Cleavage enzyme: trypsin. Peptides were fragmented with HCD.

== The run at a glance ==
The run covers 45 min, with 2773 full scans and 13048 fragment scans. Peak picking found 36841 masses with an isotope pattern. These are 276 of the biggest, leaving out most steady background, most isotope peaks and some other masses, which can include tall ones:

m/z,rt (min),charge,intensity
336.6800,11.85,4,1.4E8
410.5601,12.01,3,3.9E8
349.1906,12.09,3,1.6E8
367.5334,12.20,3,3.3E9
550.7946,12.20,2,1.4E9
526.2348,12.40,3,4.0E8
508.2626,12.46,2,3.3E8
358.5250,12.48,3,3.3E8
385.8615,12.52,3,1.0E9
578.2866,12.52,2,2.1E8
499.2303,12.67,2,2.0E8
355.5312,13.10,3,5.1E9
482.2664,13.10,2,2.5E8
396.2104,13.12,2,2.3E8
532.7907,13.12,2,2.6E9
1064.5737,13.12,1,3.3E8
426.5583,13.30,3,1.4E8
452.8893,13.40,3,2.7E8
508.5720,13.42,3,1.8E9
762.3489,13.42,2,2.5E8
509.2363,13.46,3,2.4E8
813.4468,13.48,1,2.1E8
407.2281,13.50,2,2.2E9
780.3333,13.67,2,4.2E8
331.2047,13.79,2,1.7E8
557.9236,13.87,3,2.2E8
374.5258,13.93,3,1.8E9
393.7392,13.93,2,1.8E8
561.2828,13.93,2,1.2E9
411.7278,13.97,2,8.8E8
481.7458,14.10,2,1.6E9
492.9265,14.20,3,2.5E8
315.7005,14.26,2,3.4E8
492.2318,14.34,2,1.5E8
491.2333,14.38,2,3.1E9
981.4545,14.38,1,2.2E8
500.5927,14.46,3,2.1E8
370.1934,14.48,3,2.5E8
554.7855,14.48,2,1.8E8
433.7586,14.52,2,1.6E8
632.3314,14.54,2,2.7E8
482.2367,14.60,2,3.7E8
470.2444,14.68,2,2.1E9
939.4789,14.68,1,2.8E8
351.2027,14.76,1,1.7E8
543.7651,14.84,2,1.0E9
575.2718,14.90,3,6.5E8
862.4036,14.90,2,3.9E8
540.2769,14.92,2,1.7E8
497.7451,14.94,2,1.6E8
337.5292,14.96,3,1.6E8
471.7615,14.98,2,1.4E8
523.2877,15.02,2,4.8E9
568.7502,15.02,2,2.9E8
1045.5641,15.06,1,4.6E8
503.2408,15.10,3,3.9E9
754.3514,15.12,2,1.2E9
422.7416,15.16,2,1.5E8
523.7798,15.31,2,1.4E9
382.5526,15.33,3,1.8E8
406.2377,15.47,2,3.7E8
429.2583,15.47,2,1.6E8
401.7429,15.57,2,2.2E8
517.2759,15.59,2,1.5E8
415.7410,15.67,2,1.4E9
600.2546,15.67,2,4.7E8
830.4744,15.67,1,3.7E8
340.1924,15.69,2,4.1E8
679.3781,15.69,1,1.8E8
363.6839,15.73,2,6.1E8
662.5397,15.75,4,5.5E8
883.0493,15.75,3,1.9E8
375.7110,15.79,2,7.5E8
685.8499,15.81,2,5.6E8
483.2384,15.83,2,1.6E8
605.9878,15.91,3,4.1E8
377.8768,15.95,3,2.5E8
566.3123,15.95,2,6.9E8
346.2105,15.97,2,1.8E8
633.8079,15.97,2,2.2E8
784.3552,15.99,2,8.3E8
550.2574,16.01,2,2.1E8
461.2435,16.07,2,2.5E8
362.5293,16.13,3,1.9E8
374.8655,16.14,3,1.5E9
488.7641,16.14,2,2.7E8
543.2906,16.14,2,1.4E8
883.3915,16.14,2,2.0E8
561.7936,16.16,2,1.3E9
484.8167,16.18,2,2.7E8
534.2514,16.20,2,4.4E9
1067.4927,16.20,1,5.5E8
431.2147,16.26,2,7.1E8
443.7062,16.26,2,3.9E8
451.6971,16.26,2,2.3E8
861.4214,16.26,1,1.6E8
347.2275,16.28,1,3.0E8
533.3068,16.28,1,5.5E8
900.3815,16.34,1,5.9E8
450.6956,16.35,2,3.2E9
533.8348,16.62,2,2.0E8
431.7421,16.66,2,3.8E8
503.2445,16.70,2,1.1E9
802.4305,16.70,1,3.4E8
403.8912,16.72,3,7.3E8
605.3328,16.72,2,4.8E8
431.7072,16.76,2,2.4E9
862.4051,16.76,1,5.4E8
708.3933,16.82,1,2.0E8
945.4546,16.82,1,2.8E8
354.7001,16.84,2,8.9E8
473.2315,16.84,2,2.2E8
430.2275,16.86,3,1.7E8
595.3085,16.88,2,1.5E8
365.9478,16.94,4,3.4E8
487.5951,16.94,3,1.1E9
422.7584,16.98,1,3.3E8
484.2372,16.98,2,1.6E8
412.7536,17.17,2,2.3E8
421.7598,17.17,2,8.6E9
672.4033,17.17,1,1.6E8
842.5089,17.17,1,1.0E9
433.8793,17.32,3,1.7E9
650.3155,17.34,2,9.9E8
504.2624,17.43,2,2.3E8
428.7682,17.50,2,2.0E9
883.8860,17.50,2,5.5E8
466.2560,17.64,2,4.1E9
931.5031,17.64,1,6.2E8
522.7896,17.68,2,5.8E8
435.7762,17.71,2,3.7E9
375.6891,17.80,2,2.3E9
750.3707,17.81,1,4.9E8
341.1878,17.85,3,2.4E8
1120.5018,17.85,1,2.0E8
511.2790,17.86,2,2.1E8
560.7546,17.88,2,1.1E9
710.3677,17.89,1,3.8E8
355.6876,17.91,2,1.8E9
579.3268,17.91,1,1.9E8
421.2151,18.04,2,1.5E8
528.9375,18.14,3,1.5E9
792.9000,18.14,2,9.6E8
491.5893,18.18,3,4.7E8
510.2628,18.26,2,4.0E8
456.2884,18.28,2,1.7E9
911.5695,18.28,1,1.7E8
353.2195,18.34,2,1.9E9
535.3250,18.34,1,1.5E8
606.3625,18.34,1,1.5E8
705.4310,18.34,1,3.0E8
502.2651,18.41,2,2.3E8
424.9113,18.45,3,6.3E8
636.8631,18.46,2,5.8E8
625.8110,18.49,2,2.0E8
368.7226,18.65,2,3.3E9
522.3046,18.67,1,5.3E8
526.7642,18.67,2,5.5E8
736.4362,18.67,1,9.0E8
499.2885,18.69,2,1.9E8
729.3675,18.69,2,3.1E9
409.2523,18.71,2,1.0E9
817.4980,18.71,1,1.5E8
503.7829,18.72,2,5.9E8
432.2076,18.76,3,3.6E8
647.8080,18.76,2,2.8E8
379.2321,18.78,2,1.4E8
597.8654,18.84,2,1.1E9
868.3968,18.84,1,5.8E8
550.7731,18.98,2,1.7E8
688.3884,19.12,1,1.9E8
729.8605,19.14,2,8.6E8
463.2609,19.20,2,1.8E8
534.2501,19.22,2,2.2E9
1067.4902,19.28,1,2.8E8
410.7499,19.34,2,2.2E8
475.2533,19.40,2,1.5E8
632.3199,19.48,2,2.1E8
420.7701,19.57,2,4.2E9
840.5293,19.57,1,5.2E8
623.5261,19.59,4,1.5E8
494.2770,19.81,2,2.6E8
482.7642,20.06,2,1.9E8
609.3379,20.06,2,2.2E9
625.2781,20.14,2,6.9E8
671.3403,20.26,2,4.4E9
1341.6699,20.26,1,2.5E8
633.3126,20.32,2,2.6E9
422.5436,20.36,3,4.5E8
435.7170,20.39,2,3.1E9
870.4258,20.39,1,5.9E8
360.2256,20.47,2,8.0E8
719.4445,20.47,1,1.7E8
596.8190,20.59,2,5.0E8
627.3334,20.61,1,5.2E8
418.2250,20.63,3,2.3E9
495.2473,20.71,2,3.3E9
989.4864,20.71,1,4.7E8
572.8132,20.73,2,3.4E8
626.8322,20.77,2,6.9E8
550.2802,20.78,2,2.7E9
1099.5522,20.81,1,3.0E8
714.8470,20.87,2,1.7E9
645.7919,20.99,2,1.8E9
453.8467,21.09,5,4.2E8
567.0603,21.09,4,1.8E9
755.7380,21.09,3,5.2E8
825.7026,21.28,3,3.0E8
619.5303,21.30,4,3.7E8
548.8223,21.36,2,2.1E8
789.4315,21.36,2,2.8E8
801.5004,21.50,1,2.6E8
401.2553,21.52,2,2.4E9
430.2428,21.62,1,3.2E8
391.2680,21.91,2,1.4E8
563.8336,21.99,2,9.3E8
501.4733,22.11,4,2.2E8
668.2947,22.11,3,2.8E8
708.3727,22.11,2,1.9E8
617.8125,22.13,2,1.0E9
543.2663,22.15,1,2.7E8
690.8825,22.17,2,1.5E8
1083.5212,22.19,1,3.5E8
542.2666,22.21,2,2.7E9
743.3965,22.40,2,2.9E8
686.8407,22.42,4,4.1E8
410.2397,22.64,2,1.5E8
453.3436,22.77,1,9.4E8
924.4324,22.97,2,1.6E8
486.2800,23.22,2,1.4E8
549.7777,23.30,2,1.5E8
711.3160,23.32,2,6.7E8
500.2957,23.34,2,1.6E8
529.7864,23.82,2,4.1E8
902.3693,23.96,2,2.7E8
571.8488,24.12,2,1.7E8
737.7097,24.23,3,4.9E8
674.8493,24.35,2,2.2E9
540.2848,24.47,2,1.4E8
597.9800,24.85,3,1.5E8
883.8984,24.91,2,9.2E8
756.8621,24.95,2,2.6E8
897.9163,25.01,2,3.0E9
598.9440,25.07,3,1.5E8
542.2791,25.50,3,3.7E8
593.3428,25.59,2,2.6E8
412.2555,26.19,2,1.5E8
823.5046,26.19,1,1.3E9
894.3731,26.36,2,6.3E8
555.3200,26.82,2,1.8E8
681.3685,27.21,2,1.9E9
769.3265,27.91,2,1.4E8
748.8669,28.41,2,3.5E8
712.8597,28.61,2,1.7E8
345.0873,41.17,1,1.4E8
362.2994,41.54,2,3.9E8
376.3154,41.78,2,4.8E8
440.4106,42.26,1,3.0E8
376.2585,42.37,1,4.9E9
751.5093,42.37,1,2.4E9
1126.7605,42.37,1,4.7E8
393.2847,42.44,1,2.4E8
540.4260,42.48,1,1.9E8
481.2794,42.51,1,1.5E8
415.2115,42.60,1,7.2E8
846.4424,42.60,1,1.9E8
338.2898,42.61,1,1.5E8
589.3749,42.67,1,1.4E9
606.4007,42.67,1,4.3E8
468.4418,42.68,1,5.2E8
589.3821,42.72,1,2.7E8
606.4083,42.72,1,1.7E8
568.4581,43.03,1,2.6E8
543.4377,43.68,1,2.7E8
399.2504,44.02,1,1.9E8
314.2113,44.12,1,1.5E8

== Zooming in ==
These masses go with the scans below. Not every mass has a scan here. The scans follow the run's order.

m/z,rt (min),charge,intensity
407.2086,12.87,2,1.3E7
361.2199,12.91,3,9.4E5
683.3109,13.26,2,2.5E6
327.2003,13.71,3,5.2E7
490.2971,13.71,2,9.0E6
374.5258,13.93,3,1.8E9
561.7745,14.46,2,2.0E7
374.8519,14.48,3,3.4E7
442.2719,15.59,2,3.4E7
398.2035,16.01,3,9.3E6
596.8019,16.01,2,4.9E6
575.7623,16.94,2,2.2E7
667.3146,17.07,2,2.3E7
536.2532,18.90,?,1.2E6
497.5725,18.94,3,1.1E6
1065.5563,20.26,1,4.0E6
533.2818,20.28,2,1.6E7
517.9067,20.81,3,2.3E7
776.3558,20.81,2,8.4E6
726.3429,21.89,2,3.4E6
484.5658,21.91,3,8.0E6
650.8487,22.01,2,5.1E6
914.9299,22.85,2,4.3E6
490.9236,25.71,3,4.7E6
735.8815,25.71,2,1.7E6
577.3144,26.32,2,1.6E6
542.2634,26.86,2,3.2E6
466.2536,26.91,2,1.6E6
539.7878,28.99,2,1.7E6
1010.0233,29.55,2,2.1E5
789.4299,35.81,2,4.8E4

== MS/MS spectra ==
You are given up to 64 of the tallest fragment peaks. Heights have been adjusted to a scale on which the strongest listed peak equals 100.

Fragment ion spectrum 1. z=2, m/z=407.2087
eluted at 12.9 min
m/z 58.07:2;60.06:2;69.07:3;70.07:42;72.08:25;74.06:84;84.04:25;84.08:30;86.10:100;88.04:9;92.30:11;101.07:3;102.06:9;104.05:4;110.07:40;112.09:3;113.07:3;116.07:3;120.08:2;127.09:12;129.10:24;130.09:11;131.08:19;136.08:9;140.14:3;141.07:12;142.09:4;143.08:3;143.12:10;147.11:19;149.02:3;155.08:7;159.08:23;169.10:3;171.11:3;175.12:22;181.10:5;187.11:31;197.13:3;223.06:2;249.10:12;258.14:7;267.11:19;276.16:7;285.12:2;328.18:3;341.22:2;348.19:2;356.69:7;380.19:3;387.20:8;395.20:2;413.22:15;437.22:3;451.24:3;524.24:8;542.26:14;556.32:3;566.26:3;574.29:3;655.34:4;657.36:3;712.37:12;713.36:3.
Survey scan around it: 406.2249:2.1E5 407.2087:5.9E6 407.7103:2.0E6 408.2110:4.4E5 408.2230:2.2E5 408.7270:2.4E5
Putative IDs:
* TGPAGPEGK (80%)
* TGPAGPGEK (5%)
Two adjacent residues could be the other way round.
Ion assignments (best match):
70.07,immonium P
74.06,a1
84.04,immonium E-18
84.08,immonium K-17
102.06,immonium E
129.10,y1-18
130.09,y1-17
131.08,a2
141.07,b2-18
147.11,y1
159.08,b2
187.11,y2-17
328.18,y7^2
356.69,y8^2
655.34,y7
712.37,y8

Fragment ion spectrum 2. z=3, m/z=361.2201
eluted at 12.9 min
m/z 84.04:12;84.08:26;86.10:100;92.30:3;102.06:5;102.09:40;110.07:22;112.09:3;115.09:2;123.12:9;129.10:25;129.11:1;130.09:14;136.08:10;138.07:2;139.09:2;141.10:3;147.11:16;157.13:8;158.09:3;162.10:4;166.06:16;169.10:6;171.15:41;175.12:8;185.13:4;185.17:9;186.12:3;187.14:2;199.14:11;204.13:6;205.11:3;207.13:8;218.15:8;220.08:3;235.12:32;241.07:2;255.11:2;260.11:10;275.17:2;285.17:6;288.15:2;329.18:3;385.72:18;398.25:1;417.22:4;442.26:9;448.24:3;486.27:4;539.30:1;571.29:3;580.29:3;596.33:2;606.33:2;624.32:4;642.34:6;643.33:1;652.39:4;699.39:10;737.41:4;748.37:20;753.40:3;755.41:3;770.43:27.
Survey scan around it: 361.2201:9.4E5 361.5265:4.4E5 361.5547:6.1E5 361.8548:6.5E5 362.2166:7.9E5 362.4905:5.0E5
Putative IDs:
* VVIAGRPNAGK (99%)
Ion assignments:
84.08,immonium K-17
86.10,immonium L/I
112.09,immonium R-17
129.10,y1-18
130.09,y1-17
147.11,y1
157.13,int. IA-28
171.15,a2
185.13,int. IA
186.12,y2-18
199.14,b2
204.13,y2
275.17,y3
285.17,int. AGR
385.72,y8^2
398.25,int. IAGR
442.26,y9^2
486.27,y5
699.39,y7
753.40,y8-17
770.43,y8

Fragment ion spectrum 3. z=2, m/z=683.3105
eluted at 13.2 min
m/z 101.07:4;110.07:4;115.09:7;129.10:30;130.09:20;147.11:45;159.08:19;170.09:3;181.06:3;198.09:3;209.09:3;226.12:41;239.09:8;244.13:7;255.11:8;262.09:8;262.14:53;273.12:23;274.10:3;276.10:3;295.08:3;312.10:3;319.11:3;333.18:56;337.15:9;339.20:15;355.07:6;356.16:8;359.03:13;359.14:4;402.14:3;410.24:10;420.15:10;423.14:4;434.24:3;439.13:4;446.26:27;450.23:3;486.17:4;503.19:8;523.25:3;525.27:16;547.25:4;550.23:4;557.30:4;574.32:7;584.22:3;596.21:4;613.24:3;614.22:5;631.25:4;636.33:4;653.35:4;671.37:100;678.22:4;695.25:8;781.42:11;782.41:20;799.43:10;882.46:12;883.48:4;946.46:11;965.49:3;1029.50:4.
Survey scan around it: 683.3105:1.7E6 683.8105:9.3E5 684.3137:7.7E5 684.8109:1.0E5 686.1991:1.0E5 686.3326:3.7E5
Putative IDs:
* TGNM(+15.99)M(+15.99)QPQLADK (99%)
Ion assignments:
101.07,immonium Q
129.10,y1-18
130.09,y1-17
147.11,y1
159.08,b2
226.12,int. QP
244.13,y2-18
255.11,b3-18
262.09,int. NM(+15.99)
262.14,y2
273.12,b3
276.10,int. M(+15.99)Q
295.08,int. M(+15.99)M(+15.99)
319.11,int. GNM(+15.99)
333.18,y3
339.20,int. PQL
356.16,b4-64
402.14,b4-18
410.24,int. PQLA
420.15,b4
423.14,int. M(+15.99)M(+15.99)Q
446.26,y4
503.19,b5-64
525.27,int. PQLAD
547.25,y9^2
557.30,y5-17
574.32,y5
631.25,b6-64
653.35,y6-18
671.37,y6
678.22,b6-17
695.25,b6
781.42,y7-18
782.41,y7-17
799.43,y7
882.46,y8-64
946.46,y8
1029.50,y9-64

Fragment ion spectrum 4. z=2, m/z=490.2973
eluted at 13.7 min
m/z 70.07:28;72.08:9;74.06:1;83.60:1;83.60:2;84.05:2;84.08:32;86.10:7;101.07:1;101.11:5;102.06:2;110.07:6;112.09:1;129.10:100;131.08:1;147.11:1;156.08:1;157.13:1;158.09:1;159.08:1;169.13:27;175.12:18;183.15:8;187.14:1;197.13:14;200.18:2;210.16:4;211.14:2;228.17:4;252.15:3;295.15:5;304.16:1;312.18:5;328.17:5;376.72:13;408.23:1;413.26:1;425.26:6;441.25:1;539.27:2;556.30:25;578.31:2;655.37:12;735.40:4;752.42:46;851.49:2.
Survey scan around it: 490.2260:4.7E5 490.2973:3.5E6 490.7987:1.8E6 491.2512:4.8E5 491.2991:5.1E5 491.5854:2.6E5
Putative IDs:
* KVPVMIHR (99%)
Ion assignments:
70.07,immonium P
72.08,immonium V
84.08,immonium K-17
86.10,immonium L/I
101.11,a1
110.07,immonium H
112.09,immonium R-17
158.09,y1-17
169.13,int. VP-28
175.12,y1
197.13,int. VP
200.18,a2
210.16,b2-18
211.14,b2-17
228.17,b2
295.15,y2-17
312.18,y2
328.17,int. PVM
376.72,y6^2
408.23,y3-17
425.26,y3
441.25,int. PVMI
539.27,y4-17
556.30,y4
578.31,int. PVMIH
655.37,y5
735.40,y6-17
752.42,y6
851.49,y7

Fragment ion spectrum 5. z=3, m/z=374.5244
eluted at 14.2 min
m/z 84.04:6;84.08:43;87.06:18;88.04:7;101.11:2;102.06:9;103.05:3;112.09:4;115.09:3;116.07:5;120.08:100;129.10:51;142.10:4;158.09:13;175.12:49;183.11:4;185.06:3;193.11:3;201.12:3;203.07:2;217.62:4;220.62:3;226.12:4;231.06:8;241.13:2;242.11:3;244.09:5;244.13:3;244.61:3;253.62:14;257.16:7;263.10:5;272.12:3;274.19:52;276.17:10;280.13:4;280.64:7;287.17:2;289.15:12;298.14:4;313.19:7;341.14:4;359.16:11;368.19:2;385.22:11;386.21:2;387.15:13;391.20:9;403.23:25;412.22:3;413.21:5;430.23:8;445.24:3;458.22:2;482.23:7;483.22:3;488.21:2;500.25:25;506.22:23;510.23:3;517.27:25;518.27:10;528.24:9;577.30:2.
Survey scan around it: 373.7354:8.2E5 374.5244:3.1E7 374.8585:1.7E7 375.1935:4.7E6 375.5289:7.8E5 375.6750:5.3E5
Putative IDs:
* FKDDVNEVR (98%)
Ion assignments:
84.04,immonium E-18
84.08,immonium K-17
87.06,immonium N
88.04,immonium D
101.11,immonium K
102.06,immonium E
112.09,immonium R-17
120.08,immonium F
158.09,y1-17
175.12,y1
193.11,y3-18^2
203.07,int. DD-28
231.06,int. DD
244.09,int. NE
244.13,int. KD
244.61,b4-18^2
253.62,b4^2
257.16,y2-17
274.19,y2
276.17,b2
359.16,int. KDD
385.22,y3-18
391.20,b3
403.23,y3
458.22,int. KDDV
488.21,b4-18
500.25,y4-17
506.22,b4
517.27,y4

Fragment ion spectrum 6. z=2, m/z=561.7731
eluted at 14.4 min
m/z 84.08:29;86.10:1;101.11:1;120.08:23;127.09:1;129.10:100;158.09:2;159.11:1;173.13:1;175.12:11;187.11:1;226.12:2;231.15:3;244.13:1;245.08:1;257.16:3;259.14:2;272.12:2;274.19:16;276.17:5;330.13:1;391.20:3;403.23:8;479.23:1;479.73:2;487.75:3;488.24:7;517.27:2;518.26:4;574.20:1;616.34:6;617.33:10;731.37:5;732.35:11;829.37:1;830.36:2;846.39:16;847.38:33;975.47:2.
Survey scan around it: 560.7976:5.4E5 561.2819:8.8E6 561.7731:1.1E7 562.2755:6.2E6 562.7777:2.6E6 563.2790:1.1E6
Against scan 5, the neutral mass is about 0.98 Da heavier. The peaks in common include scan 5's b2, b3, y1, y2 and y3. Moved by the same mass: that scan's y4 to 518.26.
Putative IDs:
* FKDDVN(+0.98)EVR (99%)
Ion assignments:
84.08,immonium K-17
101.11,immonium K
120.08,immonium F
158.09,y1-17
175.12,y1
244.13,int. KD
245.08,int. N(+0.98)E
257.16,y2-17
259.14,b2-17
274.19,y2
276.17,b2
330.13,int. DDV
391.20,b3
403.23,y3
479.23,y8-18^2
479.73,y8-17^2
488.24,y8^2
518.26,y4
617.33,y5
732.35,y6
829.37,y7-18
830.36,y7-17
847.38,y7
975.47,y8

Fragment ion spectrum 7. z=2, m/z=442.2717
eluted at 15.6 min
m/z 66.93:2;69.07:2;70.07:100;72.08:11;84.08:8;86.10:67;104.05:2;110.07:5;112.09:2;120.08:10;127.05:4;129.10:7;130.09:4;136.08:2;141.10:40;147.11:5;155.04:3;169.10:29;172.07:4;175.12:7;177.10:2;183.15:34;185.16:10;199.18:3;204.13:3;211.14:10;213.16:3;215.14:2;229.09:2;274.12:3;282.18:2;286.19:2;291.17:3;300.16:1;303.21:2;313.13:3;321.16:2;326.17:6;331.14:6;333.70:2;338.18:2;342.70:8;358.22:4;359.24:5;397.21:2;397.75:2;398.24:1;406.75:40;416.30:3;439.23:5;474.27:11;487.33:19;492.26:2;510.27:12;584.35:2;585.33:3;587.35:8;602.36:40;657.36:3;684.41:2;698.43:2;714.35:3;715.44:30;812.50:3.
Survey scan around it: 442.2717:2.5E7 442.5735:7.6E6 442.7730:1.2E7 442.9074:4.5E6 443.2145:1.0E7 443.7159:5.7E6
Putative IDs:
* APLDALRK (99%)
Ion assignments:
70.07,immonium P
84.08,immonium K-17
86.10,immonium L/I
112.09,immonium R-17
129.10,y1-18
130.09,y1-17
141.10,a2
147.11,y1
169.10,b2
183.15,int. PL-28
211.14,int. PL
282.18,b3
286.19,y2-17
300.16,int. LDA
303.21,y2
326.17,int. PLD
358.22,y6^2
397.21,b4
397.75,y7-18^2
406.75,y7^2
416.30,y3
487.33,y4
584.35,y5-18
585.33,y5-17
602.36,y5
715.44,y6
812.50,y7
Likely co-fragmented peptide: GNGFATYR (2+), giving b2 172.07, y1 175.12, b3 229.09, y2 338.18, y3 439.23, y4 510.27, y6 714.35

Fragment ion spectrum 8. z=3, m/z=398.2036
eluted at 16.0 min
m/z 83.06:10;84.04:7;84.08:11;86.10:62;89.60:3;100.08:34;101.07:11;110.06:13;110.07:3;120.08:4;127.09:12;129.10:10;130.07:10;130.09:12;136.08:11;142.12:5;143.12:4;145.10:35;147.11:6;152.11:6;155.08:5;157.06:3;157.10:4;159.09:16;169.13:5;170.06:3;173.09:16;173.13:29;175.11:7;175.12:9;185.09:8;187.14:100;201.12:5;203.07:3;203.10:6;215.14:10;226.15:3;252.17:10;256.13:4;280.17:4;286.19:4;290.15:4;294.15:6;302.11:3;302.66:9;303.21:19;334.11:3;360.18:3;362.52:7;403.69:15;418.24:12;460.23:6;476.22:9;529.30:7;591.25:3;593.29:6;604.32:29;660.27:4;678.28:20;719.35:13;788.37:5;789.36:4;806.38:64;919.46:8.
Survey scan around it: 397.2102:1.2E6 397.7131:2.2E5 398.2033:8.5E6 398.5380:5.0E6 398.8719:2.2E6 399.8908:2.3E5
Putative IDs:
* ATTISDWDRK (99%)
Ion assignments:
84.08,immonium K-17
86.10,immonium L/I
129.10,y1-18
130.09,y1-17
145.10,a2
147.11,y1
152.11,y2^2
155.08,b2-18
159.09,immonium W
173.09,b2
173.13,int. IS-28
175.11,int. TT-28
185.09,int. TT-18
187.14,int. TI-28
201.12,int. IS
203.07,int. SD
203.10,int. TT
215.14,int. TI
256.13,b3-18
286.19,y2-17
294.15,y4-17^2
302.11,int. DW
302.66,y4^2
303.21,y2
360.18,y5^2
403.69,y6^2
418.24,y3
460.23,y7^2
604.32,y4
719.35,y5
788.37,y6-18
789.36,y6-17
806.38,y6
919.46,y7

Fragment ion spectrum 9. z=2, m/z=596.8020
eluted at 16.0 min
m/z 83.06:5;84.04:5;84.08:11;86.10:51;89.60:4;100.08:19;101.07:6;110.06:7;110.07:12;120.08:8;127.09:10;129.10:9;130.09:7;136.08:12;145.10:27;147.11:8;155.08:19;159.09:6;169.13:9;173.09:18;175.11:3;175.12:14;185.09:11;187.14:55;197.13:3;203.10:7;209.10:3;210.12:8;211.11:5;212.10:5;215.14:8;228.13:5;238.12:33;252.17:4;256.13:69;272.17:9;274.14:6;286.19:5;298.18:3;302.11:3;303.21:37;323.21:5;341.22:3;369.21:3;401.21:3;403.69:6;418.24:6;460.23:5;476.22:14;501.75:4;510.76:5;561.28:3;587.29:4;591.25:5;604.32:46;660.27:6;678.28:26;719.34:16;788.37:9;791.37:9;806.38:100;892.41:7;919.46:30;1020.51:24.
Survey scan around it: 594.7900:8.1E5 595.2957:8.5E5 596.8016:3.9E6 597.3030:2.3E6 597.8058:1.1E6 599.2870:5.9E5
Same neutral mass as scan 8, in a different charge state and at about the same time. The peaks in common include that scan's y2, y3, y4, y5, y6, y6^2, y7 and y7^2.
Putative IDs:
* ATTISDWDRK (99%)
Ion assignments:
84.08,immonium K-17
86.10,immonium L/I
129.10,y1-18
130.09,y1-17
145.10,a2
147.11,y1
155.08,b2-18
159.09,immonium W
173.09,b2
175.11,int. TT-28
185.09,int. TT-18
187.14,int. TI-28
197.13,int. TI-18
203.10,int. TT
215.14,int. TI
256.13,b3-18
274.14,b3
286.19,y2-17
302.11,int. DW
303.21,y2
369.21,b4-18
401.21,y3-17
403.69,y6^2
418.24,y3
460.23,y7^2
501.75,y8-18^2
510.76,y8^2
561.28,y9^2
587.29,y4-17
604.32,y4
719.34,y5
788.37,y6-18
806.38,y6
919.46,y7
1020.51,y8

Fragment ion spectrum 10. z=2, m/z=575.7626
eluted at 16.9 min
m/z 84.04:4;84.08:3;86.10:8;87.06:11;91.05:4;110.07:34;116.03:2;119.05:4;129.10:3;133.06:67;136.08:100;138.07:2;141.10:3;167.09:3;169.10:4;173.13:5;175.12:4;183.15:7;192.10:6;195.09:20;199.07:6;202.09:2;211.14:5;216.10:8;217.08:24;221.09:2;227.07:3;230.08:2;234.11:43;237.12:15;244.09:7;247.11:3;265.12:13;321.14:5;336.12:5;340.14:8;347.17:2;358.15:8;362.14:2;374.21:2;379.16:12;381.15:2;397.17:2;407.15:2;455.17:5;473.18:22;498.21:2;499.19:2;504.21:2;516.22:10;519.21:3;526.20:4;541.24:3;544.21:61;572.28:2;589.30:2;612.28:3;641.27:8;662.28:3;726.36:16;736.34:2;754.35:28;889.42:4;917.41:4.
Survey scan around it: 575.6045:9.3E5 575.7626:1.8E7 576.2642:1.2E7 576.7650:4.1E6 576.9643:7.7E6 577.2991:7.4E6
Putative IDs: no confident match

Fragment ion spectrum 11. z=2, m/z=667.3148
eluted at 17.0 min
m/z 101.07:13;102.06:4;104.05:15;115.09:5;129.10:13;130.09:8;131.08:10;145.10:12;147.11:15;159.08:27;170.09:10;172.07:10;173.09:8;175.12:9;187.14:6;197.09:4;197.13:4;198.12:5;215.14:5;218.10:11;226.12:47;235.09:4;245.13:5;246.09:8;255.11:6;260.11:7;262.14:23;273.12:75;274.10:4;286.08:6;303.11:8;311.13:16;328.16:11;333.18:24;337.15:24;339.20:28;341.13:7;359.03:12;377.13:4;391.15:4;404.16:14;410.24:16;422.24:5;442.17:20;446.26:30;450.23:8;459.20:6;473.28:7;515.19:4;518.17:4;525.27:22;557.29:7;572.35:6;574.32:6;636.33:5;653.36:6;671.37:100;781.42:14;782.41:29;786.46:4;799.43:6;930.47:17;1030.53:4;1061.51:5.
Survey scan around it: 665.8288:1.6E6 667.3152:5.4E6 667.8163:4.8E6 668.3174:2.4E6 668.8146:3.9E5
Relative to scan 3, the neutral mass is about 31.99 Da lighter. The peaks in common include scan 3's b3, y1, y2, y3, y4, y5, y6 and y7.
Putative IDs:
* TGNMMQPQLADK (99%)
Ion assignments:
101.07,immonium Q
104.05,immonium M
129.10,y1-18
130.09,y1-17
131.08,a2
147.11,y1
159.08,b2
172.07,int. GN
198.12,int. QP-28
218.10,int. NM-28
226.12,int. QP
245.13,a3
246.09,int. NM
255.11,b3-18
260.11,int. MQ
262.14,y2
273.12,b3
303.11,int. GNM
333.18,y3
339.20,int. PQL
377.13,int. NMM
391.15,int. MMQ
404.16,b4
410.24,int. PQLA
446.26,y4
518.17,b5-17
525.27,int. PQLAD
557.29,y5-17
574.32,y5
653.36,y6-18
671.37,y6
781.42,y7-18
782.41,y7-17
799.43,y7
930.47,y8
1061.51,y9

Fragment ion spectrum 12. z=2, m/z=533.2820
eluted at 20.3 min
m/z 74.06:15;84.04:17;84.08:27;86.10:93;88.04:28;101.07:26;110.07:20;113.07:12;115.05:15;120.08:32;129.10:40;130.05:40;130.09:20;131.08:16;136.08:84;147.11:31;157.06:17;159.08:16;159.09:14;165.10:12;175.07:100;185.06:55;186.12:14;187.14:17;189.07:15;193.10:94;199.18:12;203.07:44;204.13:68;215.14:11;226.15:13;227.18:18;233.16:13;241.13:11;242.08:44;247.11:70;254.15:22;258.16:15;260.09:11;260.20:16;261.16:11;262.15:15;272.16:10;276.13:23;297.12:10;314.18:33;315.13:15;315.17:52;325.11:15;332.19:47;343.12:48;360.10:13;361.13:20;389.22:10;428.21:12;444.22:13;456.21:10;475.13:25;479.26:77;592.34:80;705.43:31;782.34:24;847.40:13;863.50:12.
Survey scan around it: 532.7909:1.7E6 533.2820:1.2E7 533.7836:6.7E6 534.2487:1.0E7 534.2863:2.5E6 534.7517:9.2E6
Putative IDs:
* DSGTILFQGK (99%)
Ion assignments:
74.06,immonium T
84.04,immonium Q-17
84.08,immonium K-17
86.10,immonium L/I
88.04,a1
101.07,immonium Q
120.08,immonium F
129.10,y1-18
130.09,y1-17
131.08,int. GT-28
147.11,y1
159.08,int. GT
175.07,a2
185.06,b2-18
186.12,y2-18
187.14,int. TI-28
199.18,int. IL-28
203.07,b2
204.13,y2
215.14,int. TI
227.18,int. IL
233.16,int. LF-28
242.08,b3-18
254.15,int. GTI-18
260.09,b3
261.16,int. LF
272.16,int. GTI
276.13,int. FQ
314.18,y3-18
315.17,y3-17
332.19,y3
343.12,b4-18
361.13,b4
389.22,int. LFQ
456.21,b5-18
479.26,y4
592.34,y5
705.43,y6
863.50,y8

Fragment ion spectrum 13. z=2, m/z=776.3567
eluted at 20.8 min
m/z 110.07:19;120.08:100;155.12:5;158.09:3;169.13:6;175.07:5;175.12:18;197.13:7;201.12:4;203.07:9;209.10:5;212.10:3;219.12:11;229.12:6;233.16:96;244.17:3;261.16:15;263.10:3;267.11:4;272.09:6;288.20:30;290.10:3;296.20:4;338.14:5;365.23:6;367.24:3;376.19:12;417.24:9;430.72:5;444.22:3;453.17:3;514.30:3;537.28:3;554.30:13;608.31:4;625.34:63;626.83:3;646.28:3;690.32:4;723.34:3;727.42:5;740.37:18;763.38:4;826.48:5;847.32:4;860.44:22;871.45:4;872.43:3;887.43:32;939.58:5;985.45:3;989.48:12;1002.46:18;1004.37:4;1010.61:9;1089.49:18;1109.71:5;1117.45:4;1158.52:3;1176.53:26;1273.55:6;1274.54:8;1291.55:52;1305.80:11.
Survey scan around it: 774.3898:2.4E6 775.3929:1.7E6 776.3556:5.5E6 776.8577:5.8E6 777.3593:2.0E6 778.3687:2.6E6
Putative IDs:
* FIDSSDFDAHEIR (99%)
Ion assignments:
110.07,immonium H
120.08,immonium F
158.09,y1-17
175.07,int. SS
175.12,y1
201.12,int. ID-28
203.07,int. DS
209.10,int. AH
229.12,int. ID
233.16,a2
261.16,b2
263.10,int. DF
267.11,int. HE
272.09,int. DSS-18
288.20,y2
290.10,int. DSS
338.14,int. AHE
376.19,b3
417.24,y3
444.22,y7^2
453.17,int. DAHE
537.28,y4-17
554.30,y4
608.31,y5-17
625.34,y5
646.28,y11^2
723.34,y6-17
740.37,y6
887.43,y7
1002.46,y8
1089.49,y9
1117.45,b10-18
1158.52,y10-18
1176.53,y10
1273.55,y11-18
1274.54,y11-17
1291.55,y11

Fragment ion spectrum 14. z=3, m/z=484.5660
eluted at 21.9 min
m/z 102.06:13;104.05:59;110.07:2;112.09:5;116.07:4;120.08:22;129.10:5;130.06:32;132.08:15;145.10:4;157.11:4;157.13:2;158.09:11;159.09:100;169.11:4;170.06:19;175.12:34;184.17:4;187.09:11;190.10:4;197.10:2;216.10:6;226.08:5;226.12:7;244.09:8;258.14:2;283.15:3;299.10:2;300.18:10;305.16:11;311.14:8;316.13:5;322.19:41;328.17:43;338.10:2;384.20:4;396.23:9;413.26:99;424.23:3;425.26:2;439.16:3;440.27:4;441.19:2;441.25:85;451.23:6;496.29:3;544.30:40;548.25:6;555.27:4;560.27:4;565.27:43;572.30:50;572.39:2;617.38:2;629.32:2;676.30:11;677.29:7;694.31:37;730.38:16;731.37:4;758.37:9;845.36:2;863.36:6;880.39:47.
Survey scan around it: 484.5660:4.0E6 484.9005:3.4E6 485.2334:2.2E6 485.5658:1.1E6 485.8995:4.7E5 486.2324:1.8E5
Putative IDs:
* RGNIMWENEFR (99%)
Ion assignments:
102.06,immonium E
104.05,immonium M
112.09,immonium R-17
120.08,immonium F
157.11,y1-18
158.09,y1-17
159.09,immonium W
175.12,y1
197.10,b2-17
216.10,int. EN-28
226.08,int. EN-18
226.12,y3^2
244.09,int. EN
300.18,a3
305.16,y2-17
311.14,b3-17
316.13,int. WE
322.19,y2
328.17,b3
413.26,a4
424.23,b4-17
441.25,b4
451.23,y3
544.30,a5
548.25,y4-17
555.27,b5-17
565.27,y4
572.30,b5
676.30,y5-18
694.31,y5
863.36,y6-17
880.39,y6

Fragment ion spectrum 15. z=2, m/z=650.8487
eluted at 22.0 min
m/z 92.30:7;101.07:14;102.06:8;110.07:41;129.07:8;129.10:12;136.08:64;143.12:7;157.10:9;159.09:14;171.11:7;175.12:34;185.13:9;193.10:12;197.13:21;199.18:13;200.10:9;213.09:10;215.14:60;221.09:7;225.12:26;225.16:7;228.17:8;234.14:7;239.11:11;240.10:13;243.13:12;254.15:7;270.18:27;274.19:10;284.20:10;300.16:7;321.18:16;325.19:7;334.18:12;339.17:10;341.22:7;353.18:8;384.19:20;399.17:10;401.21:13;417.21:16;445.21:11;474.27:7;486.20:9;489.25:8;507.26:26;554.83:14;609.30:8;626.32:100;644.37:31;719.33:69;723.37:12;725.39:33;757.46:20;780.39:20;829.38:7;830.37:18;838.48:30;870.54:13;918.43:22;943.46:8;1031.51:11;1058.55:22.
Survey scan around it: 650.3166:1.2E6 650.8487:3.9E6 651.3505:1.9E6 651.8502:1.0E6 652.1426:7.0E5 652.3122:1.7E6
Putative IDs:
* VGIIAQPDWSSK (98%)
Ion assignments:
101.07,immonium Q
129.10,a2
157.10,b2
159.09,immonium W
234.14,y2
270.18,b3
284.20,int. GII
321.18,y3
399.17,int. PDW
486.20,int. PDWS
507.26,y4
719.33,y6
829.38,y7-18
830.37,y7-17
918.43,y8
1031.51,y9
Likely co-fragmented peptide: ELGYLVPQPER (2+), giving y1 175.12, b2 243.13, b3 300.16, y3 401.21, y5 626.32, y6 725.39, y7 838.48

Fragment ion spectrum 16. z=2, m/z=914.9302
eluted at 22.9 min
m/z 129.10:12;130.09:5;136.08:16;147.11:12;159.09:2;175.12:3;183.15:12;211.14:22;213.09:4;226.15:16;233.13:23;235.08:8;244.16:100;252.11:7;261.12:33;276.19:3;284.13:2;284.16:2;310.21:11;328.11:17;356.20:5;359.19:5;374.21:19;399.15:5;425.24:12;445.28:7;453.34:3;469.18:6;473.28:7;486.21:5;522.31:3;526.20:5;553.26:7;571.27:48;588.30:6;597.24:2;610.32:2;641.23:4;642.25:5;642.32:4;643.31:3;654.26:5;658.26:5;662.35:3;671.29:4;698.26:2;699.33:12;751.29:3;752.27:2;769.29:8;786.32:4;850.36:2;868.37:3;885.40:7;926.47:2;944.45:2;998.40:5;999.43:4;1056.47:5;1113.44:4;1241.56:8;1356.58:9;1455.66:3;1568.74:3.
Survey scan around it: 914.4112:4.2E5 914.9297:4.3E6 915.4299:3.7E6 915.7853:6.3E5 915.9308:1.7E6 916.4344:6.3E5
Putative IDs:
* YPLVDGQGNWGAPDDPK (99%)
Ion assignments:
129.10,y1-18
130.09,y1-17
136.08,immonium Y
147.11,y1
159.09,immonium W
183.15,int. PL-28
211.14,int. PL
213.09,int. PD
226.15,y2-18
233.13,a2
244.16,y2
261.12,b2
284.13,int. APD
310.21,int. PLV
328.11,int. PDD
356.20,b3-18
359.19,y3
374.21,b3
399.15,int. APDD
425.24,int. PLVD
445.28,a4
473.28,b4
486.21,int. QGNW
553.26,y5-18
571.27,y5
588.30,b5
610.32,int. PLVDGQ
699.33,y7
868.37,y8-17
885.40,y8
944.45,b9
1056.47,y10
1241.56,y12
1356.58,y13
1455.66,y14
1568.74,y15

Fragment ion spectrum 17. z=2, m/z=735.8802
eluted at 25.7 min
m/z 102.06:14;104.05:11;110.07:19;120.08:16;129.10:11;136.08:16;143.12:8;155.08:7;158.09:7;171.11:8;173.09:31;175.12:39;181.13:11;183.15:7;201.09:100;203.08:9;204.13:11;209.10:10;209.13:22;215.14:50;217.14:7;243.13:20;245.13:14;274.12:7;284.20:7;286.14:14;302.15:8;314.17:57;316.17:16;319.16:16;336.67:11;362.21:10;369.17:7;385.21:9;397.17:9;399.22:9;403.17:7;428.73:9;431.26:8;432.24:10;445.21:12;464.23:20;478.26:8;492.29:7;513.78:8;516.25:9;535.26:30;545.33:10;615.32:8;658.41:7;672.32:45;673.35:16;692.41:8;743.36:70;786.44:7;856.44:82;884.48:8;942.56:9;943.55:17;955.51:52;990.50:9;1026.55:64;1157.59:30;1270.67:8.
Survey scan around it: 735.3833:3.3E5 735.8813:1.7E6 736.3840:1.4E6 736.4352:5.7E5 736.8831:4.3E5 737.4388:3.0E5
Putative IDs:
* AELMAVLAHAGMTR (99%)
Ion assignments:
102.06,immonium E
104.05,immonium M
110.07,immonium H
143.12,int. AV-28
158.09,y1-17
171.11,int. AV
173.09,a2
175.12,y1
201.09,b2
203.08,int. MA
209.10,int. AH
215.14,int. EL-28
217.14,int. LM-28
243.13,int. EL
245.13,int. LM
284.20,int. AVL
302.15,int. MAV
314.17,b3
316.17,int. LMA
428.73,y8^2
445.21,b4
464.23,y4
478.26,y9^2
513.78,y10^2
516.25,b5
535.26,y5
615.32,b6
672.32,y6
743.36,y7
856.44,y8
955.51,y9
1026.55,y10
1157.59,y11
1270.67,y12

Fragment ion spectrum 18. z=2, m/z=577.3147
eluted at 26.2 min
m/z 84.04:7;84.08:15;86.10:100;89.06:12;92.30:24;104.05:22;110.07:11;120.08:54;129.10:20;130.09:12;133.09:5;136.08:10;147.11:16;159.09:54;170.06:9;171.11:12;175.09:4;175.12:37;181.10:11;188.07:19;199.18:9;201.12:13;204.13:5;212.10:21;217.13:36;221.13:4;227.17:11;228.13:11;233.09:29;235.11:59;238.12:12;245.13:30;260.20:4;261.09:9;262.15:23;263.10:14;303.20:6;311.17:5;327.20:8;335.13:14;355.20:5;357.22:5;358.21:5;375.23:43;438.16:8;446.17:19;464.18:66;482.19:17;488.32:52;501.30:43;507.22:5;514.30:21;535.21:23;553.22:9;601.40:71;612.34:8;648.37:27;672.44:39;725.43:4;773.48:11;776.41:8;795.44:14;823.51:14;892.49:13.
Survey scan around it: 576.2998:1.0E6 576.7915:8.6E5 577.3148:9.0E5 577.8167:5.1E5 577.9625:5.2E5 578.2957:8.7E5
Putative IDs:
* (-17.03)-QDGPTALILSR (99%)
Ion assignments:
84.04,a1
86.10,immonium L/I
175.12,y1
199.18,int. LI-28
201.12,int. LS
227.17,int. LI
245.13,y2-17
262.15,y2
357.22,y3-18
358.21,y3-17
375.23,y3
464.18,b5-18
482.19,b5
488.32,y4
535.21,b6-18
553.22,b6
601.40,y5
672.44,y6
773.48,y7
Likely co-fragmented peptide: MEPFFPSGLK (2+), giving y1 147.11, y2 260.20, b2 261.09, y5 501.30, y6 648.37, y7 795.44, y8 892.49

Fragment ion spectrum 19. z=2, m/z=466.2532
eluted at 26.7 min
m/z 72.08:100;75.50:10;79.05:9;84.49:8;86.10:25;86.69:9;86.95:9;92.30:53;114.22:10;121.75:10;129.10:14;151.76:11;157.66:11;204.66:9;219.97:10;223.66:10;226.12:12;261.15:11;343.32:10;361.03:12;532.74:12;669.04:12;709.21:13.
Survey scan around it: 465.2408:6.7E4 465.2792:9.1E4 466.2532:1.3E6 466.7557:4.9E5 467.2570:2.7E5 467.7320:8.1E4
Putative IDs: no reliable match

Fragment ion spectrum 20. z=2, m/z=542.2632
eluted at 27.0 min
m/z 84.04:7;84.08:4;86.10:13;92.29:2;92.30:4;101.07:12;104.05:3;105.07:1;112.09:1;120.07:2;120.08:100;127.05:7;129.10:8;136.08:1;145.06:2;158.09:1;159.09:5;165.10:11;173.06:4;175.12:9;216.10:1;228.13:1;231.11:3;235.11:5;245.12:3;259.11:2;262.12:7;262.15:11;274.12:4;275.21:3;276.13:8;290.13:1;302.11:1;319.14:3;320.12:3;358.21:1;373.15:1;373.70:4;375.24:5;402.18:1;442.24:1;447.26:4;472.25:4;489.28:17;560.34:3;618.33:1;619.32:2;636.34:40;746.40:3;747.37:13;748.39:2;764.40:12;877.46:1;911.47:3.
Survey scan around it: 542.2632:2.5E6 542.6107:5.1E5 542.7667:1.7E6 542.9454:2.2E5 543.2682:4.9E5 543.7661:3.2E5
Putative IDs:
* GDFQFNISR (99%)
Ion assignments:
84.04,immonium Q-17
86.10,immonium L/I
101.07,immonium Q
112.09,immonium R-17
120.08,immonium F
145.06,a2
158.09,y1-17
173.06,b2
175.12,y1
228.13,int. NI
245.12,y2-17
262.12,int. FN
262.15,y2
276.13,int. FQ
302.11,b3-18
320.12,b3
358.21,y3-17
373.70,y6-18^2
375.24,y3
472.25,y4-17
489.28,y4
618.33,y5-18
619.32,y5-17
636.34,y5
747.37,y6-17
764.40,y6
911.47,y7

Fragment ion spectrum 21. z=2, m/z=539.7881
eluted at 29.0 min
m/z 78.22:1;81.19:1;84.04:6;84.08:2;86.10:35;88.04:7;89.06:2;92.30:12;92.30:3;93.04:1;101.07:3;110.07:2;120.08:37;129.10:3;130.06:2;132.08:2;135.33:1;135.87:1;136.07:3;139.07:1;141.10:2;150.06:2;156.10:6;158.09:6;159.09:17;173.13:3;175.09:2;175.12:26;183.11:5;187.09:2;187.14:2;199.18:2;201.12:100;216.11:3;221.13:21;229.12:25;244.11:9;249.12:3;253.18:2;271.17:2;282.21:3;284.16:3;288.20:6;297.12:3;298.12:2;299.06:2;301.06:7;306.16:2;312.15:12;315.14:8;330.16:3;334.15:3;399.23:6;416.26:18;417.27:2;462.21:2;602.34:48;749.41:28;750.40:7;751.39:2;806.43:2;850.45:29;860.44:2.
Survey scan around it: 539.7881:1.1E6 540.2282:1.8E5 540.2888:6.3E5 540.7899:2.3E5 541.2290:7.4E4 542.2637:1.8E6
Putative IDs:
* DLTFWQLR (99%)
Ion assignments:
84.04,immonium Q-17
86.10,immonium L/I
88.04,a1
101.07,immonium Q
120.08,immonium F
158.09,y1-17
159.09,immonium W
175.12,y1
201.12,a2
221.13,int. TF-28
229.12,b2
249.12,int. TF
271.17,y2-17
288.20,y2
306.16,int. FW-28
312.15,b3-18
315.14,int. WQ
330.16,b3
334.15,int. FW
399.23,y3-17
416.26,y3
602.34,y4
749.41,y5
850.45,y6

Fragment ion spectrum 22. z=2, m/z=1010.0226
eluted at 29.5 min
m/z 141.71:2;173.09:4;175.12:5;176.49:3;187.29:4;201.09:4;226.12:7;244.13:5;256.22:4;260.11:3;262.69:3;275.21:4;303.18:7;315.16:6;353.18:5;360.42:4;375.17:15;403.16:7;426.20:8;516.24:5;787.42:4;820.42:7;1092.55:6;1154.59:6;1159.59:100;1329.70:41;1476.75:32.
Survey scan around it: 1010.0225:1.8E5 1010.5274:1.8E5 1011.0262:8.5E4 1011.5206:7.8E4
Putative IDs:
* ATAAEVFGLPLETVTSEQR (99%)
Ion assignments:
173.09,b2
175.12,y1
201.09,int. AE
226.12,b3-18
244.13,b3
303.18,y2
315.16,b4
426.20,b5-18
820.42,y7
1159.59,y10
1329.70,y12
1476.75,y13

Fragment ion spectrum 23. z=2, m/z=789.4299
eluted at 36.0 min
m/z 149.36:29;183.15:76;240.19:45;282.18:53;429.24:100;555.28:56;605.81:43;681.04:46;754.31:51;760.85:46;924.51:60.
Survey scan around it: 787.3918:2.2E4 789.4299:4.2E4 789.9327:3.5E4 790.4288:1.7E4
Putative IDs:
* PLASGEVPLDVAPQGK (85%)
Ion assignments:
183.15,a2
282.18,b3
429.24,y4
555.28,b6
924.51,y9

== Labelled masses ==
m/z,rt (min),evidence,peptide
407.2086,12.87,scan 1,TGPAGPEGK (uncertain)
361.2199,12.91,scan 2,VVIAGRPNAGK
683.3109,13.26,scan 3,TGNM(+15.99)M(+15.99)QPQLADK
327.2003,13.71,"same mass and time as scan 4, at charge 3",KVPVMIHR
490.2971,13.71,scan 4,KVPVMIHR
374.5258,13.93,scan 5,FKDDVNEVR
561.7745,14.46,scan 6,FKDDVN(+0.98)EVR
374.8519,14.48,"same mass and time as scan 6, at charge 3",FKDDVN(+0.98)EVR
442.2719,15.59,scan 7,APLDALRK
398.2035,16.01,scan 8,ATTISDWDRK
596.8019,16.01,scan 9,ATTISDWDRK
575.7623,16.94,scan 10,unlabelled
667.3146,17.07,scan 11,TGNMMQPQLADK
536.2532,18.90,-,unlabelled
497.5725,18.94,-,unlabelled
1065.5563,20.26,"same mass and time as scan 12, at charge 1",DSGTILFQGK
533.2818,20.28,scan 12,DSGTILFQGK
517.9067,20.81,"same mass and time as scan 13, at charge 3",FIDSSDFDAHEIR
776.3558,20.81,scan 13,FIDSSDFDAHEIR
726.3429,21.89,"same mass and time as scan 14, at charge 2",RGNIMWENEFR
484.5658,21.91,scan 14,RGNIMWENEFR
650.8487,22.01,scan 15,VGIIAQPDWSSK
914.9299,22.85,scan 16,YPLVDGQGNWGAPDDPK
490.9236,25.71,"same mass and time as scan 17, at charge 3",AELMAVLAHAGMTR
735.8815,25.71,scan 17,AELMAVLAHAGMTR
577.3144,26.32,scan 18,(-17.03)-QDGPTALILSR
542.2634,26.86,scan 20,GDFQFNISR
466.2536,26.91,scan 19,unlabelled
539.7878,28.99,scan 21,DLTFWQLR
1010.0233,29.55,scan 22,ATAAEVFGLPLETVTSEQR
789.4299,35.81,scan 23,PLASGEVPLDVAPQGK